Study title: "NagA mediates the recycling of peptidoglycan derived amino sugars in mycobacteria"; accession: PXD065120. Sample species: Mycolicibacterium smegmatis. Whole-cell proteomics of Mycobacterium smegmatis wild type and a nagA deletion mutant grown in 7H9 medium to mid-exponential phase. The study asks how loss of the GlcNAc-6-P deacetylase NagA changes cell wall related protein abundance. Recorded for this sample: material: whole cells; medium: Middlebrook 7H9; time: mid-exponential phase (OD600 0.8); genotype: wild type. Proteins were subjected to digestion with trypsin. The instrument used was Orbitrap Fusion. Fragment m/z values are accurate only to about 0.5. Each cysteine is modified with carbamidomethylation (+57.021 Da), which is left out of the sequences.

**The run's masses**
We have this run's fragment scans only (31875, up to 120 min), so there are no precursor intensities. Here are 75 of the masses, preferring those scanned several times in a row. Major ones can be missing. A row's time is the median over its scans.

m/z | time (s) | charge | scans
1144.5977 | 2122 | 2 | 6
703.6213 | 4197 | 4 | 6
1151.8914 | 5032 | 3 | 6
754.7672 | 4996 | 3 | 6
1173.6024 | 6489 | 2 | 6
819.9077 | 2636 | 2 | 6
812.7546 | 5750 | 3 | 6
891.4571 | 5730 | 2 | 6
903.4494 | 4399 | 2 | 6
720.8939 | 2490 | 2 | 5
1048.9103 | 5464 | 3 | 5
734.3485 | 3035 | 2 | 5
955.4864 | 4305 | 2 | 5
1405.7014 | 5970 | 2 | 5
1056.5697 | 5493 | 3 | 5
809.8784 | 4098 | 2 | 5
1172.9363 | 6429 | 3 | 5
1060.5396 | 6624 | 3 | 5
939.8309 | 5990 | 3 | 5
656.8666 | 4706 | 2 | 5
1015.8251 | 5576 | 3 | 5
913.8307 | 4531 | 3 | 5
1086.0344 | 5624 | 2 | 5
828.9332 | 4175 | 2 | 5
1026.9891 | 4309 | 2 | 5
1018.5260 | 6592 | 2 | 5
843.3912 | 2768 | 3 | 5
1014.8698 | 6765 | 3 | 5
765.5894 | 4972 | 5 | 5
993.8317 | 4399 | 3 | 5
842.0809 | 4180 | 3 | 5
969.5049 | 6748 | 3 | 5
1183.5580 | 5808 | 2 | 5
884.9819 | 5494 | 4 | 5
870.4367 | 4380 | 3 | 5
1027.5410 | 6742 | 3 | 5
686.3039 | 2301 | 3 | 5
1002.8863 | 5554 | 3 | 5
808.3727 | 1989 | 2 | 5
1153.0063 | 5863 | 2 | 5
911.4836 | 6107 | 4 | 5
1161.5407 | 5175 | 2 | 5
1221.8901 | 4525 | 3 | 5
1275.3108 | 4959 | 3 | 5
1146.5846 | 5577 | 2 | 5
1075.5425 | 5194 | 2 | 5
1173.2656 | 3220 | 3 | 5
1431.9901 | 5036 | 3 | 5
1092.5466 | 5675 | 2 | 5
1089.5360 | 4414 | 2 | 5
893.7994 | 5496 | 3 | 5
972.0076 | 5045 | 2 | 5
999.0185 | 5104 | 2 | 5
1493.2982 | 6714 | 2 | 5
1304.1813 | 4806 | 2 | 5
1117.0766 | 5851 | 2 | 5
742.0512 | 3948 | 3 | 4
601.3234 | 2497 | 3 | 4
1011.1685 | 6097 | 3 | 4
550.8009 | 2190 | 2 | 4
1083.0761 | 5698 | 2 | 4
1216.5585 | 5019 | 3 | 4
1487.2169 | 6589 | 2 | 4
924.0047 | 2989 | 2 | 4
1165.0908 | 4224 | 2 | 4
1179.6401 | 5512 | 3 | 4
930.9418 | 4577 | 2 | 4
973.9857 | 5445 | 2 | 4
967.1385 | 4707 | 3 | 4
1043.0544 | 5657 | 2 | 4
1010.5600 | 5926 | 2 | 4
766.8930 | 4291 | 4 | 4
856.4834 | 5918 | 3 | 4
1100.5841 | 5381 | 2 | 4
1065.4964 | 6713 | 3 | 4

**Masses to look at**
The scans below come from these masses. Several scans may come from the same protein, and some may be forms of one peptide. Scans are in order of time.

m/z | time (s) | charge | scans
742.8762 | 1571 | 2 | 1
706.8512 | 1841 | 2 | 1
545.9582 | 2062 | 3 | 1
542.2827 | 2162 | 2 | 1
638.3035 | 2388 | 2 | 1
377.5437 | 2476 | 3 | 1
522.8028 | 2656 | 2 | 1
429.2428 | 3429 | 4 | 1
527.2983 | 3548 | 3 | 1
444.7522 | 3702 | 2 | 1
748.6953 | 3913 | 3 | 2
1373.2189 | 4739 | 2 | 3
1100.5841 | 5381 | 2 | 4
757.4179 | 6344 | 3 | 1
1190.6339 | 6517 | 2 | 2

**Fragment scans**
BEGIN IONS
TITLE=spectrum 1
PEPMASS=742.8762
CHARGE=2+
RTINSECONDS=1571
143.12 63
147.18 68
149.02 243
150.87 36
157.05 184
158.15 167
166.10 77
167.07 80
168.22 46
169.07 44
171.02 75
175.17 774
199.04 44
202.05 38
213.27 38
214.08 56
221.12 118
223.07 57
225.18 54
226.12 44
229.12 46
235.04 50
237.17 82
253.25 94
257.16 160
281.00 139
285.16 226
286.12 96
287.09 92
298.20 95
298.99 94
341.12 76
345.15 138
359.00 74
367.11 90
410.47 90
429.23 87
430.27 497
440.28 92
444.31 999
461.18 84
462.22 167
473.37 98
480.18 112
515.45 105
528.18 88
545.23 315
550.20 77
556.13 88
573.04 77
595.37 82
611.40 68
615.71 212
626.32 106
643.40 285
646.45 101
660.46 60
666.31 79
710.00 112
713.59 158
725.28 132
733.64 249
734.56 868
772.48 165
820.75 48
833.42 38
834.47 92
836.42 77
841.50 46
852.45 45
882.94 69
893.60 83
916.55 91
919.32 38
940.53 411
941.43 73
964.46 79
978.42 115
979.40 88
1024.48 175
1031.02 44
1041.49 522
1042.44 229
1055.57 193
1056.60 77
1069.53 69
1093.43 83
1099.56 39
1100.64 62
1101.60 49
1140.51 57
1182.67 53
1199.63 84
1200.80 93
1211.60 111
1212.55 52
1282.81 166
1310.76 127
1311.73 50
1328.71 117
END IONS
Proposed sequence: RTGDDVQPGDVAVR
Confidence: 0.99
Other candidates: nothing close
From: Molybdopterin molybdenumtransferase (moeA1, I7GE74)
Ions assigned: 157.05 [y_1-H2O], 175.17 [y_1], 257.16 [y_2-NH3], 298.20 [b_3-NH3], 345.15 [y_3], 430.27 [b_4], 444.31 [y_4], 528.18 [b_5-NH3], 545.23 [b_5], 626.32 [b_6-H2O], 772.48 [b_7], 841.50 [y_8], 852.45 [b_8-NH3], 940.53 [y_9], 941.43 [y_9 iso1], 1024.48 [b_10-NH3], 1041.49 [b_10], 1042.44 [b_10 iso1], 1055.57 [y_10], 1056.60 [y_10 iso1], 1140.51 [b_11], 1211.60 [b_12], 1212.55 [b_12 iso1], 1328.71 [y_13]

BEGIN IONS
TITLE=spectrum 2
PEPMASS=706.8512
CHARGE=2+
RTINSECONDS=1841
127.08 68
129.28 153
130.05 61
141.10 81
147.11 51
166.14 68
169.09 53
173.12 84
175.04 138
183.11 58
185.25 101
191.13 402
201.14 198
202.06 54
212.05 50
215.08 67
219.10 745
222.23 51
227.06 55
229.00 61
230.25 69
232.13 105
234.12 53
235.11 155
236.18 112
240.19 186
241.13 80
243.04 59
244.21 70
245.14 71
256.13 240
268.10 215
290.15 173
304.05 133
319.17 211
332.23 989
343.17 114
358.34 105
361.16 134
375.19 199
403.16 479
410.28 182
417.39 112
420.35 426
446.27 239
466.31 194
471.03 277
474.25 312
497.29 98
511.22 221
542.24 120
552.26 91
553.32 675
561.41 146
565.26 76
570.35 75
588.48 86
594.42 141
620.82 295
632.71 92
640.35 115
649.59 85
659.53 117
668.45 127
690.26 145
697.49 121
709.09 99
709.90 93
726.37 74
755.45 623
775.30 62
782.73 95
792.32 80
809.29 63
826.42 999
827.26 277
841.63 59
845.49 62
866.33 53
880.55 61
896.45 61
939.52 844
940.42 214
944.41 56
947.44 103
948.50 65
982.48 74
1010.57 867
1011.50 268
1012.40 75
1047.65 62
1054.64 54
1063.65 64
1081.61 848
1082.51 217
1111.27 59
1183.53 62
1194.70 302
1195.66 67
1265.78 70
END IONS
Proposed sequence: M[Oxidation]ALAALASDSPHGR
Confidence: 0.99
Other candidates: nothing close
From: Putative gluconeogenesis factor (MSMEI_3002, I7G8D5)
Ions assigned: 175.04 [y_1], 191.13 [a_2], 201.14 [b_2-H2O], 215.08 [y_2-NH3], 219.10 [b_2], 232.13 [y_2], 332.23 [b_3], 375.19 [a_4], 403.16 [b_4], 446.27 [a_5], 466.31 [y_4], 474.25 [b_5], 553.32 [y_5], 570.35 [b_6-NH3], 640.35 [b_7-H2O], 668.45 [y_6], 755.45 [y_7], 826.42 [y_8], 827.26 [y_8 iso1], 939.52 [y_9], 940.42 [y_9 iso1], 947.44 [b_10], 948.50 [b_10 iso1], 1010.57 [y_10], 1011.50 [y_10 iso1], 1063.65 [y_11-H2O], 1081.61 [y_11], 1082.51 [y_11 iso1], 1194.70 [y_12], 1195.66 [y_12 iso1], 1265.78 [y_13]

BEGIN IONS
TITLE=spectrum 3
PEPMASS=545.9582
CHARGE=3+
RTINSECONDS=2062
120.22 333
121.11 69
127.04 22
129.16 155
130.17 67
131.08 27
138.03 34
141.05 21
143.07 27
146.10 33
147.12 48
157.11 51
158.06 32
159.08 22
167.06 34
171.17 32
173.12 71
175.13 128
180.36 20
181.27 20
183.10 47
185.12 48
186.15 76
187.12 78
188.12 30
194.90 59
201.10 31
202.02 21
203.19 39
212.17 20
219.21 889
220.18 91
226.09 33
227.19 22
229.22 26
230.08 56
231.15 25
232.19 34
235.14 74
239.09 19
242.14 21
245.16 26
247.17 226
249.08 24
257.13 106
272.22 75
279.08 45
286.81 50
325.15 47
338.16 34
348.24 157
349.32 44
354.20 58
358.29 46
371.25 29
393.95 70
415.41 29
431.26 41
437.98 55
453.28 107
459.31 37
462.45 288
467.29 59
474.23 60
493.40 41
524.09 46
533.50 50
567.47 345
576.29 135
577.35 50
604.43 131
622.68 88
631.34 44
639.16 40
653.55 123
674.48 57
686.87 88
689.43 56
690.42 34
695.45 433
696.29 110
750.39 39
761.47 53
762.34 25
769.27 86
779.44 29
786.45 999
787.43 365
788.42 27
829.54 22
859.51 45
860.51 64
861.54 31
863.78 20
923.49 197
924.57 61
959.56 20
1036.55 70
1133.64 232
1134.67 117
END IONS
Proposed sequence: FVAGQPLHPSQGIER
Confidence: 0.99
Other candidates: nothing close
From: Carbonic anhydrase (cynT, A0R566)
Ions assigned: 120.22 [F immonium], 157.11 [y_1-H2O], 175.13 [y_1], 219.21 [a_2], 247.17 [b_2], 348.24 [b_7-H2O^2], 453.28 [y_8-H2O^2], 462.45 [y_8^2], 567.47 [y_10^2], 631.34 [y_11^2], 689.43 [y_6], 695.45 [y_13^2], 786.45 [y_7], 787.43 [y_7 iso1], 923.49 [y_8], 924.57 [y_8 iso1], 1036.55 [y_9], 1133.64 [y_10], 1134.67 [y_10 iso1]

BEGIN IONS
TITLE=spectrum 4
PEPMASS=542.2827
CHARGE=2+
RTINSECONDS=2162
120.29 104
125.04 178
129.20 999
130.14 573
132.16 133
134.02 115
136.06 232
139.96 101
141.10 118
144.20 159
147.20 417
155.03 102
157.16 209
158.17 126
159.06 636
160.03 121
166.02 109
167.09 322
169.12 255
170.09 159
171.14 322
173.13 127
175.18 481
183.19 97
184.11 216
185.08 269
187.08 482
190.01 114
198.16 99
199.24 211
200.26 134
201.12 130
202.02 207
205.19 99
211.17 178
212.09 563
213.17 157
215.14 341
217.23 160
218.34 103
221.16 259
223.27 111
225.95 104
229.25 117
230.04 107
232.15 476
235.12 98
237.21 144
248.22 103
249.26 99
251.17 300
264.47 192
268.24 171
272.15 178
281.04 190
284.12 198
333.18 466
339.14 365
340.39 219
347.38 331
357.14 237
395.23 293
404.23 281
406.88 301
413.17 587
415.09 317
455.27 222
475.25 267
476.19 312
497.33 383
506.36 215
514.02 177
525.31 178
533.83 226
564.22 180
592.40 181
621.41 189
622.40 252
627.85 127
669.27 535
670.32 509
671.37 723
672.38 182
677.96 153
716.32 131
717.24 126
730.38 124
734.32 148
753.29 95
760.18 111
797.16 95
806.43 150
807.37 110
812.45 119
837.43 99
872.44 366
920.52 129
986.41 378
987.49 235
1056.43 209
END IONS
Proposed sequence: PNSNPVAAWK
Confidence: 0.99
Other candidates: nothing close
From: Carbonic anhydrase (cynT, A0R566)
Ions assigned: 147.20 [y_1], 159.06 [W immonium], 184.11 [a_2], 212.09 [b_2], 281.04 [b_3-H2O], 333.18 [y_2], 395.23 [b_4-H2O], 404.23 [y_3], 413.17 [b_4], 475.25 [y_4], 671.37 [y_6], 672.38 [y_6 iso1], 734.32 [b_8-NH3], 872.44 [y_8], 986.41 [y_9], 987.49 [y_9 iso1]

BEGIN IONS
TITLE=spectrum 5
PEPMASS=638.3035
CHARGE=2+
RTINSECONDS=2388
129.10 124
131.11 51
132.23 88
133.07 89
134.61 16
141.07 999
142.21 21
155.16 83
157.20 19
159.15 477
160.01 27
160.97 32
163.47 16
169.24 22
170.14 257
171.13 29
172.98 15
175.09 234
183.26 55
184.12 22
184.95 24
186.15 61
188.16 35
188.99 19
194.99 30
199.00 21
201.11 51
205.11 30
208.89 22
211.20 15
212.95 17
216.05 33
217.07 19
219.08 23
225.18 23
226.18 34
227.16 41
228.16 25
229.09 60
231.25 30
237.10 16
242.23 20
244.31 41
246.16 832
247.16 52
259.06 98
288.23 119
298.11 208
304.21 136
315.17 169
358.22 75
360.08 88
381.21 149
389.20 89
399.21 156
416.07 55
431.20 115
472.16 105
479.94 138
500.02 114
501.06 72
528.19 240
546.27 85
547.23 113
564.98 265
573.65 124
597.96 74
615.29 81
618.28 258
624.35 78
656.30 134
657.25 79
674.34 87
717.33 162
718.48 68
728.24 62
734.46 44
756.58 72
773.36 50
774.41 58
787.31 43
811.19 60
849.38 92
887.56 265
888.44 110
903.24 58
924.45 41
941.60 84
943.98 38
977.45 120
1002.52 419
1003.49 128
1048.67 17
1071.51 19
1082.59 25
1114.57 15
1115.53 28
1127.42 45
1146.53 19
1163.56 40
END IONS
Proposed sequence: CIDGLVANEER
Confidence: 0.98
Other candidates: nothing close
From: Fumarate hydratase class II (fumC, A0R2U8)
Ions assigned: 133.07 [a_1], 175.09 [y_1], 246.16 [a_2], 304.21 [y_2], 389.20 [b_3], 547.23 [y_4], 618.28 [y_5], 717.33 [y_6], 718.48 [y_6 iso1], 887.56 [y_8], 888.44 [y_8 iso1], 1002.52 [y_9], 1003.49 [y_9 iso1], 1115.53 [y_10]

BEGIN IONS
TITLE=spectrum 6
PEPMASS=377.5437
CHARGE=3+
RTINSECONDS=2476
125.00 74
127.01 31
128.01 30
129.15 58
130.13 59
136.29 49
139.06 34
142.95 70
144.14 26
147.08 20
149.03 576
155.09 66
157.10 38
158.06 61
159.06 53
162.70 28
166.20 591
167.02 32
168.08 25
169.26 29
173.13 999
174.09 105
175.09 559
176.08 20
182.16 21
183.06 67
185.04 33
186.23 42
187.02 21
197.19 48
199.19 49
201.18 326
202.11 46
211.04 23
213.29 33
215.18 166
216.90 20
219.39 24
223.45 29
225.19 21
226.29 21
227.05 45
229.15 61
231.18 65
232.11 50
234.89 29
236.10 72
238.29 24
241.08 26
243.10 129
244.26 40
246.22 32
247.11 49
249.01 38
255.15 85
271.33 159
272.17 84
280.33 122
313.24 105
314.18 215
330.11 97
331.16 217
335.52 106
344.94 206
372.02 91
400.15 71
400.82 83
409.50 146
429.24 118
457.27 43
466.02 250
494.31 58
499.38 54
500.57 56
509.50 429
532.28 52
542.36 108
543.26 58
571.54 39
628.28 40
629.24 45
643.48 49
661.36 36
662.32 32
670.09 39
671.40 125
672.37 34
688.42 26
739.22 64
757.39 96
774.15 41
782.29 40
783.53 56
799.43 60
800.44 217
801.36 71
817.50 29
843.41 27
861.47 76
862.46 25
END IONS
Proposed sequence: LSLEELDRR
Confidence: 0.99
Other candidates: nothing close
From: Fumarate hydratase class II (fumC, A0R2U8)
Ions assigned: 166.20 [y_2^2], 173.13 [a_2], 175.09 [y_1], 183.06 [b_2-H2O], 201.18 [b_2], 271.33 [y_4-H2O^2], 280.33 [y_4^2], 313.24 [y_2-H2O], 314.18 [b_3], 331.16 [y_2], 344.94 [y_5^2], 400.82 [b_7^2], 409.50 [y_6^2], 429.24 [y_3-NH3], 466.02 [y_7^2], 509.50 [y_8^2], 688.42 [y_5], 800.44 [b_7], 801.36 [b_7 iso1]

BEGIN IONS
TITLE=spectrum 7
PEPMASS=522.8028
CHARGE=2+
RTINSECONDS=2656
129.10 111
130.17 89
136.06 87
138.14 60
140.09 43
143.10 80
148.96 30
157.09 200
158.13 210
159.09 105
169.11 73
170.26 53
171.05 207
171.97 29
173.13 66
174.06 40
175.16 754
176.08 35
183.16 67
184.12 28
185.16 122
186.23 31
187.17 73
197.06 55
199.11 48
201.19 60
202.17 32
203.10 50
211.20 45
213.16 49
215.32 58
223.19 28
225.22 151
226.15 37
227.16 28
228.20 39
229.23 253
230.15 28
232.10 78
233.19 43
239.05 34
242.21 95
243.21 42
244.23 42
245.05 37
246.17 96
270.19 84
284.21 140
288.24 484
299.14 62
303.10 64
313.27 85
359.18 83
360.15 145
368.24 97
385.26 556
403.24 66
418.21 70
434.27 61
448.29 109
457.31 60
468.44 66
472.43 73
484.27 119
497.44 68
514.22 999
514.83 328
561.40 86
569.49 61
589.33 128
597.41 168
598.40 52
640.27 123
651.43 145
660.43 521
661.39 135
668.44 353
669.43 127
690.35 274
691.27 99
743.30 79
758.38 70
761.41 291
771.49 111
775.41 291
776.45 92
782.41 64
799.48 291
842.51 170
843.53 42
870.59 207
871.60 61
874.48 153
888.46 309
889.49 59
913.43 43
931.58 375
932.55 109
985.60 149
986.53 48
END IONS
Proposed sequence: RLDVLAMAR
Confidence: 0.99
Other candidates: nothing close
From: Fumarate hydratase class II (fumC, A0R2U8)
Ions assigned: 129.10 [a_1], 157.09 [y_1-H2O], 158.13 [y_1-NH3], 175.16 [y_1], 228.20 [y_2-H2O], 242.21 [a_2], 246.17 [y_2], 270.19 [b_2], 359.18 [y_3-H2O], 368.24 [b_3-NH3], 385.26 [b_3], 448.29 [y_4], 484.27 [b_4], 514.22 [precursor-H2O^2], 561.40 [y_5], 597.41 [b_5], 598.40 [b_5 iso1], 651.43 [b_6-NH3], 660.43 [y_6], 661.39 [y_6 iso1], 668.44 [b_6], 669.43 [b_6 iso1], 758.38 [y_7-NH3], 771.49 [a_7], 775.41 [y_7], 776.45 [y_7 iso1], 782.41 [b_7-NH3], 799.48 [b_7], 842.51 [a_8], 870.59 [b_8], 871.60 [b_8 iso1], 888.46 [y_8], 889.49 [y_8 iso1]

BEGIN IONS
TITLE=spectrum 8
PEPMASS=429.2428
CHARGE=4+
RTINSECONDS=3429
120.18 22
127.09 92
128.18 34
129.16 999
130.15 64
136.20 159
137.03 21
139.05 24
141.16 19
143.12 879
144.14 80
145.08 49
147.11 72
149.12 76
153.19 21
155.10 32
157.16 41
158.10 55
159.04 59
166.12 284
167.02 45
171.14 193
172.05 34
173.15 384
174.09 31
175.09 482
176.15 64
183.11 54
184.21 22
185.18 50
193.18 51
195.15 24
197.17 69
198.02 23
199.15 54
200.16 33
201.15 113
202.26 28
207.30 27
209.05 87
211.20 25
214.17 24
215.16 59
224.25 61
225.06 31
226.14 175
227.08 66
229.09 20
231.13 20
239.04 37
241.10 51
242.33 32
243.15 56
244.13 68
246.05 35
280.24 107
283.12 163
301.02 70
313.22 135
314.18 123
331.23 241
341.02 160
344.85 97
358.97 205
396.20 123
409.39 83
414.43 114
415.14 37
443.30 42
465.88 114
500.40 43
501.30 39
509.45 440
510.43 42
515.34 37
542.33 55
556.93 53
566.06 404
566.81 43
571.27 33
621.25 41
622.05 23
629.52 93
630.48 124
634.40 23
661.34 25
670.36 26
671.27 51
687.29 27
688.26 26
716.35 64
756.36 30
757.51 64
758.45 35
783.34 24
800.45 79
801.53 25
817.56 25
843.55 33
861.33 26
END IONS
Relative to scan 6, the neutral mass is about 583.33 Da heavier. Shared peaks include that scan's y_1, y_2, y_2^2, y_4^2, y_5^2, y_6^2, y_7^2 and y_8^2.
Proposed sequence: GLIGDKLSLEELDRR
Confidence: 0.99
Other candidates: nothing close
From: Fumarate hydratase class II (fumC, A0R2U8)
Ions assigned: 143.12 [a_2], 166.12 [y_2^2], 171.14 [b_2], 175.09 [y_1], 280.24 [y_4^2], 313.22 [y_2-H2O or a_4], 331.23 [y_2], 341.02 [b_4 or b_7-NH3^2], 344.85 [y_5^2], 409.39 [y_6^2], 465.88 [y_7^2], 509.45 [y_8^2], 566.06 [y_9^2], 817.56 [y_6]

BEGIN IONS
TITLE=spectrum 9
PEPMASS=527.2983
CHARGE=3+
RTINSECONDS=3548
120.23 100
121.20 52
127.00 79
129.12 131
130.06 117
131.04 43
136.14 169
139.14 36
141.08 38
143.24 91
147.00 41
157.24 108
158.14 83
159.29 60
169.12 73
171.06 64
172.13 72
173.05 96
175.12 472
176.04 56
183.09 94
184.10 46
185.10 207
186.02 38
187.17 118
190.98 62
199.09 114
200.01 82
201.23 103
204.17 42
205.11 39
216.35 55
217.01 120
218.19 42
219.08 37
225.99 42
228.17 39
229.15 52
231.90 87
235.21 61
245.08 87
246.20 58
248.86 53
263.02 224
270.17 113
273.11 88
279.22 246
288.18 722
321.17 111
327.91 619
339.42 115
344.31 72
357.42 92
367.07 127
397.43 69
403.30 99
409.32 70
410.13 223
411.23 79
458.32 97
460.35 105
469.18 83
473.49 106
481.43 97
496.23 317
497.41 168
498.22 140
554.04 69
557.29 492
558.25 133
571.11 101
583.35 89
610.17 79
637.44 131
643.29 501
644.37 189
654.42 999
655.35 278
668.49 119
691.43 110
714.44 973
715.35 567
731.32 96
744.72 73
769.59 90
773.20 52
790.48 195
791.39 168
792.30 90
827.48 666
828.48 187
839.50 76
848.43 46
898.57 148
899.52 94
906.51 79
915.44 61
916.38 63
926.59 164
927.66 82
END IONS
Proposed sequence: LRSELDIVPPGDLR
Confidence: 0.99
Other candidates: nothing close
From: Putative gluconeogenesis factor (MSMEI_3002, I7G8D5)
Ions assigned: 175.12 [y_1], 270.17 [b_2], 279.22 [y_5^2], 288.18 [y_2], 327.91 [y_6^2], 403.30 [y_3], 458.32 [a_4], 460.35 [y_4], 557.29 [y_5], 558.25 [y_5 iso1], 654.42 [y_6], 655.35 [y_6 iso1], 714.44 [b_6], 715.35 [b_6 iso1], 827.48 [b_7], 828.48 [b_7 iso1], 926.59 [b_8], 927.66 [b_8 iso1]

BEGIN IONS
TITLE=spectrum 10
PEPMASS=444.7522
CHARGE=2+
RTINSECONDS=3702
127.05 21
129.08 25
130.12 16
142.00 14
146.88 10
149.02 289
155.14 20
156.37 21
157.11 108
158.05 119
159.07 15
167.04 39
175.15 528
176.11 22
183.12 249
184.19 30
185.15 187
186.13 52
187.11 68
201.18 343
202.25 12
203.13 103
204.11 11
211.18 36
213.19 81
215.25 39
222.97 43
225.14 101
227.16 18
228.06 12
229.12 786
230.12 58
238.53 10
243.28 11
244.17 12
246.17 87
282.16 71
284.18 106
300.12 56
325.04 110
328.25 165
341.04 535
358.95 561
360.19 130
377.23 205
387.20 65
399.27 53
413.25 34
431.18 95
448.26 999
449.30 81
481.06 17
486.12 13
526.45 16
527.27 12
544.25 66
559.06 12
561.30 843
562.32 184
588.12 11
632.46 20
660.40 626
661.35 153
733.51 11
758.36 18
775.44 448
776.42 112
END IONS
Against scan 7, the neutral mass is about 156.10 Da lighter. The peaks in common include scan 7's y_1, y_2, y_4, y_5, y_6 and y_7. Moved by the same mass: that scan's b_3 to 229.12 (b_2 here), b_4 to 328.25 (b_3 here).
Proposed sequence: LDVLAMAR
Confidence: 0.99
Other candidates: nothing close
From: Fumarate hydratase class II (fumC, A0R2U8)
Ions assigned: 157.11 [y_1-H2O], 158.05 [y_1-NH3], 175.15 [y_1], 201.18 [a_2], 211.18 [b_2-H2O], 229.12 [b_2], 246.17 [y_2], 300.12 [a_3], 328.25 [b_3], 377.23 [y_3], 413.25 [a_4], 431.18 [y_4-NH3], 448.26 [y_4], 449.30 [y_4 iso1], 544.25 [y_5-NH3], 561.30 [y_5], 562.32 [y_5 iso1], 660.40 [y_6], 661.35 [y_6 iso1], 775.44 [y_7], 776.42 [y_7 iso1]

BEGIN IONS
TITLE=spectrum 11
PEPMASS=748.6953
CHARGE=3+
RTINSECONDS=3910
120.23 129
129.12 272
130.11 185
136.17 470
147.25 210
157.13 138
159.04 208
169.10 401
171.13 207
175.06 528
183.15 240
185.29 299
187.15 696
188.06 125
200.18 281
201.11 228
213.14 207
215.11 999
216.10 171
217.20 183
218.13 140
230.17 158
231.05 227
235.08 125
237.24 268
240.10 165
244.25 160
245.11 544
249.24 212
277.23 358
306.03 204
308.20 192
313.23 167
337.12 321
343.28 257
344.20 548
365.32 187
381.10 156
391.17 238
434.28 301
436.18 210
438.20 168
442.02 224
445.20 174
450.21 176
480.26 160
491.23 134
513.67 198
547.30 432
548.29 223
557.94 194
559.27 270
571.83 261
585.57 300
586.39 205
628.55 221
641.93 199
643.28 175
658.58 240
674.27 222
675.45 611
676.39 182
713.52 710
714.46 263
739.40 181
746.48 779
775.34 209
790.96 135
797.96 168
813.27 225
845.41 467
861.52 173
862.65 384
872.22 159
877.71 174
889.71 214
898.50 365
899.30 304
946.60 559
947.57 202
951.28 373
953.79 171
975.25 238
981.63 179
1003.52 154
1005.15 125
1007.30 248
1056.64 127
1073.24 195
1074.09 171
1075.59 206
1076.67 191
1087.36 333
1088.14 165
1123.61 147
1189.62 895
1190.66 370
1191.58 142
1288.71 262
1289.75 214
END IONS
Proposed sequence: VDEFEAQHVNETVAQLQMR
Confidence: 0.99
Other candidates: nothing close
From: Carbonic anhydrase (cynT, A0R566)
Ions assigned: 120.23 [F immonium], 157.13 [y_1-H2O], 175.06 [y_1], 187.15 [a_2], 215.11 [b_2], 344.20 [b_3], 434.28 [y_3], 491.23 [b_4], 547.30 [y_4], 585.57 [b_10^2 or y_15^3], 675.45 [y_5], 676.39 [y_5 iso1], 713.52 [y_12^2], 746.48 [y_6], 813.27 [y_14^2], 845.41 [y_7], 877.71 [y_15^2], 946.60 [y_8], 947.57 [y_8 iso1], 951.28 [y_16^2], 1073.24 [y_18^2], 1075.59 [y_9], 1189.62 [y_10], 1190.66 [y_10 iso1], 1288.71 [y_11], 1289.75 [y_11 iso1]

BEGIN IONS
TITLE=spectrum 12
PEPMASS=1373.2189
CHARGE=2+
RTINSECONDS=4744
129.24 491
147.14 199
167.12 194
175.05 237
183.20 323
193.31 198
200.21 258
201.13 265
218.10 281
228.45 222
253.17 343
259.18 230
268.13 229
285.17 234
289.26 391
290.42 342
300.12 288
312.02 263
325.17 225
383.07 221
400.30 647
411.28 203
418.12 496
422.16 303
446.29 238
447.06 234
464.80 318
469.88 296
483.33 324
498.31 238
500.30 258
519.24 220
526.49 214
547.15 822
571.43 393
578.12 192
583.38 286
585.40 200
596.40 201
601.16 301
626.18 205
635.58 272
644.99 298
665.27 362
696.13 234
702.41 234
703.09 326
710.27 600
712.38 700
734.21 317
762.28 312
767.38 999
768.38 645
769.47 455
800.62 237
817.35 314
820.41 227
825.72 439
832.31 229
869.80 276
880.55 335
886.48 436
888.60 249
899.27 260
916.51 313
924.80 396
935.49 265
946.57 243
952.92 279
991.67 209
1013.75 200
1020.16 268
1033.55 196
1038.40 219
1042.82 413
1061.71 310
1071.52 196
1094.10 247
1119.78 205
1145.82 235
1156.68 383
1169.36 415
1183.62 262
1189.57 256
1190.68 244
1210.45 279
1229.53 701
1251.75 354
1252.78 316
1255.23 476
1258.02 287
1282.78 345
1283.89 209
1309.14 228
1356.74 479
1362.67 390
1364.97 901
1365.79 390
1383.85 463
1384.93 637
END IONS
Proposed sequence: LRELAESSPSIVTPLNSAIGYEEAAK
Confidence: 0.99
Other candidates: nothing close
From: Fumarate hydratase class II (fumC, A0R2U8)
Ions assigned: 147.14 [y_1], 200.21 [y_2-H2O], 201.13 [y_2-NH3], 218.10 [y_2], 253.17 [b_2-NH3], 289.26 [y_3], 418.12 [y_4], 547.15 [y_5], 583.38 [b_5], 710.27 [y_6], 712.38 [b_6], 767.38 [y_7], 768.38 [y_7 iso1], 880.55 [y_8], 886.48 [b_8], 1038.40 [y_10], 1183.62 [b_11], 1282.78 [b_12], 1283.89 [b_12 iso1], 1362.67 [y_13], 1383.85 [b_13]

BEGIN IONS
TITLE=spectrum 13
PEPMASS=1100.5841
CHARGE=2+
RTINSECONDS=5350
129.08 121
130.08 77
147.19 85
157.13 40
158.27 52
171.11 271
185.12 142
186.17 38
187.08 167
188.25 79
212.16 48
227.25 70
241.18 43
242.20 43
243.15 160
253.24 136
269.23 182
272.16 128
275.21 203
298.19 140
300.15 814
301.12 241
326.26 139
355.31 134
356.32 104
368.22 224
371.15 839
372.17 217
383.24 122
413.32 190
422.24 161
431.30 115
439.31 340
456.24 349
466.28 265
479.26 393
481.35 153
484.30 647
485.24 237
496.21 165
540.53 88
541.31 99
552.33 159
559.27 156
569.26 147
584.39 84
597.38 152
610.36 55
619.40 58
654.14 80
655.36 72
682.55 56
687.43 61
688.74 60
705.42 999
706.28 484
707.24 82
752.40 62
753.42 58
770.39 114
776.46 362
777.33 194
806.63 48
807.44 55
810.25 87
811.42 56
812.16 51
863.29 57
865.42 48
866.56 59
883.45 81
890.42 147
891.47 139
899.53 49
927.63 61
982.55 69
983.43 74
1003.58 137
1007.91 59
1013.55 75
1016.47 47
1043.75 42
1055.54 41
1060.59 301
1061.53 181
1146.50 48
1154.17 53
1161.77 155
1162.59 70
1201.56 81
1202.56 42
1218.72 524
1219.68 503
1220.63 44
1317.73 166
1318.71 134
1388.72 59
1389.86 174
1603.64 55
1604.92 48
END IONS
Proposed sequence: LGELAIGGTAVGTGLNAPEGFGAK
Confidence: 0.99
Other candidates: nothing close
From: Fumarate hydratase class II (fumC, A0R2U8)
Ions assigned: 147.19 [y_1], 171.11 [b_2], 272.16 [a_3], 275.21 [y_3], 300.15 [b_3], 413.32 [b_4], 422.24 [y_4], 456.24 [a_5], 466.28 [b_5-H2O], 479.26 [y_5], 484.30 [b_5], 485.24 [b_5 iso1], 597.38 [b_6], 687.43 [y_7-H2O], 705.42 [y_7], 706.28 [y_7 iso1], 776.46 [y_8], 777.33 [y_8 iso1], 865.42 [b_10-H2O], 883.45 [b_10], 890.42 [y_9], 982.55 [b_11], 1003.58 [y_10], 1060.59 [y_11], 1061.53 [y_11 iso1], 1161.77 [y_12], 1162.59 [y_12 iso1], 1201.56 [y_13-NH3], 1202.56 [y_13-NH3 iso1], 1218.72 [y_13], 1219.68 [y_13 iso1], 1317.73 [y_14], 1318.71 [y_14 iso1], 1388.72 [y_15]

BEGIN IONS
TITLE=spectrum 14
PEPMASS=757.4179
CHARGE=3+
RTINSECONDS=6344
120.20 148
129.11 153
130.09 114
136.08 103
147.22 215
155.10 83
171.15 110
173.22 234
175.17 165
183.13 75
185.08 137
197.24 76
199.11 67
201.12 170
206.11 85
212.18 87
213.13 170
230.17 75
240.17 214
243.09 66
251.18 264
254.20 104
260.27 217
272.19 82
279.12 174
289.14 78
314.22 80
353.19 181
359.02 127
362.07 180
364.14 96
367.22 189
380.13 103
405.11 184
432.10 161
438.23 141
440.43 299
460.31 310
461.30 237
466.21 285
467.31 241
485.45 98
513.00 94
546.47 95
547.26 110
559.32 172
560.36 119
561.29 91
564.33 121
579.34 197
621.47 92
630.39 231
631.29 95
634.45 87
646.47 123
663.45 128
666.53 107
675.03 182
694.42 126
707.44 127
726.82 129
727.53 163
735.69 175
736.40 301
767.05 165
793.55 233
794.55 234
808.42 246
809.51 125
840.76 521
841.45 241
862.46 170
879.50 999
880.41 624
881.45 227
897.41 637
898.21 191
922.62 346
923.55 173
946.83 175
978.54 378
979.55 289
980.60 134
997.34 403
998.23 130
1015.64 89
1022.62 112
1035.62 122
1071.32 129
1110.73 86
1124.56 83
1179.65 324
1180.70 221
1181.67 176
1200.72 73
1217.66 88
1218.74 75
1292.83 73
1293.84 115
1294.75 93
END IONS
Proposed sequence: TAGHVIDNAVLGSIEYAVTVLK
Confidence: 0.99
Other candidates: nothing close
From: Carbonic anhydrase (cynT, A0R566)
Ions assigned: 129.11 [y_1-H2O], 136.08 [Y immonium], 147.22 [y_1], 155.10 [b_2-H2O], 173.22 [b_2], 212.18 [b_3-H2O], 230.17 [b_3], 243.09 [y_2-NH3], 260.27 [y_2], 367.22 [b_4], 438.23 [a_5], 440.43 [b_9^2], 460.31 [y_4], 466.21 [b_5], 546.47 [b_11^2], 559.32 [y_5], 579.34 [b_6], 630.39 [y_6], 631.29 [y_6 iso1], 675.03 [b_14^2], 694.42 [b_7], 793.55 [y_7], 808.42 [b_8], 809.51 [b_8 iso1], 862.46 [b_9-NH3], 879.50 [b_9], 880.41 [b_9 iso1], 922.62 [y_8], 923.55 [y_8 iso1], 978.54 [b_10], 979.55 [b_10 iso1], 997.34 [b_20-H2O^2], 1035.62 [y_9], 1179.65 [y_11], 1180.70 [y_11 iso1], 1217.66 [b_13-H2O], 1218.74 [b_13-H2O iso1], 1292.83 [y_12]

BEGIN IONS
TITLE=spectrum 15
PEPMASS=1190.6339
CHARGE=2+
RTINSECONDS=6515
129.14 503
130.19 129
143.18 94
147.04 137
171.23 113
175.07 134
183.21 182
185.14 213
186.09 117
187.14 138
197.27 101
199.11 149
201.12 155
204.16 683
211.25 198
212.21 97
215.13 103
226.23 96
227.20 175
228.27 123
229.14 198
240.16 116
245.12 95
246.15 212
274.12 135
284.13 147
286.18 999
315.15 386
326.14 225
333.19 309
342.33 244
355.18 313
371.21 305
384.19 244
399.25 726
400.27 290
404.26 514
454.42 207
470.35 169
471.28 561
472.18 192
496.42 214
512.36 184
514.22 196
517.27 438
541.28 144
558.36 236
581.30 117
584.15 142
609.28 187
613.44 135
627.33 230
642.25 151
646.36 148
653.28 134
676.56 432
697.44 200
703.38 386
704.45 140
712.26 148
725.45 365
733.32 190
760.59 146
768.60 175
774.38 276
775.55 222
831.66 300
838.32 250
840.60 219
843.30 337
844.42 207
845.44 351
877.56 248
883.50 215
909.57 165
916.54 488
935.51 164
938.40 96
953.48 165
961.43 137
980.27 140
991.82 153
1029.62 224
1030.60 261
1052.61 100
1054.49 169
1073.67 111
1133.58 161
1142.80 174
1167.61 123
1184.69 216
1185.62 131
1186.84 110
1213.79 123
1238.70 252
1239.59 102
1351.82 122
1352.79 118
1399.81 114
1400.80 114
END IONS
Proposed sequence: DLGLLDPEKADAIIAAAGEIAEGK
Confidence: 0.99
Other candidates: nothing close
From: Fumarate hydratase class II (fumC, A0R2U8)
Ions assigned: 129.14 [y_1-H2O], 147.04 [y_1], 187.14 [y_2-NH3], 201.12 [a_2], 204.16 [y_2], 229.14 [b_2], 286.18 [b_3], 315.15 [y_3-H2O], 333.19 [y_3], 371.21 [a_4], 399.25 [b_4], 404.26 [y_4], 512.36 [b_5], 517.27 [y_5], 609.28 [b_6-H2O], 627.33 [b_6], 646.36 [y_6], 676.56 [b_13^2], 703.38 [y_7], 704.45 [y_7 iso1], 774.38 [y_8], 845.44 [y_9], 877.56 [y_18^2], 916.54 [y_10], 953.48 [a_9], 1029.62 [y_11], 1052.61 [b_10], 1142.80 [y_12], 1167.61 [b_11], 1213.79 [y_13], 1238.70 [b_12], 1239.59 [b_12 iso1], 1351.82 [b_13], 1352.79 [b_13 iso1], 1399.81 [y_15], 1400.80 [y_15 iso1]

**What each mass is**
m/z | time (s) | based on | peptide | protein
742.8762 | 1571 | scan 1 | RTGDDVQPGDVAVR | moeA1
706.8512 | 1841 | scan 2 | M[Oxidation]ALAALASDSPHGR | Putative gluconeogenesis factor (I7G8D5)
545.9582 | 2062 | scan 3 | FVAGQPLHPSQGIER | cynT
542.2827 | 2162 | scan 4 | PNSNPVAAWK | cynT
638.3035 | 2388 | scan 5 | CIDGLVANEER | fumC
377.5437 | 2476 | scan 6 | LSLEELDRR | fumC
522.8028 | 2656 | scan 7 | RLDVLAMAR | fumC
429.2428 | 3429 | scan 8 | GLIGDKLSLEELDRR | fumC
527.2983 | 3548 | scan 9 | LRSELDIVPPGDLR | Putative gluconeogenesis factor (I7G8D5)
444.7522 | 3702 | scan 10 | LDVLAMAR | fumC
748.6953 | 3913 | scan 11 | VDEFEAQHVNETVAQLQMR | cynT
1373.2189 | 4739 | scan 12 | LRELAESSPSIVTPLNSAIGYEEAAK | fumC
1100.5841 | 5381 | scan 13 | LGELAIGGTAVGTGLNAPEGFGAK | fumC
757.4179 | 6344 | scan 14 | TAGHVIDNAVLGSIEYAVTVLK | cynT
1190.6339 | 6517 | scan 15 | DLGLLDPEKADAIIAAAGEIAEGK | fumC

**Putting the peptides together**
- Scans 2 and 9: 2 peptides of Putative gluconeogenesis factor (MSMEI_3002, I7G8D5). These scans cover residues 44-71 of its 354 residues.
- Scans 3, 4, 11 and 14: 4 peptides of Carbonic anhydrase (cynT, A0R566). These scans cover residues 2-11, 20-34, 74-95 and 149-167 of its 206 residues.
- Scans 5, 6, 7, 8, 10, 12, 13 and 15: 8 peptides of Fumarate hydratase class II (fumC, A0R2U8). These scans cover residues 65-88, 219-242, 385-421 and 441-463 of its 468 residues.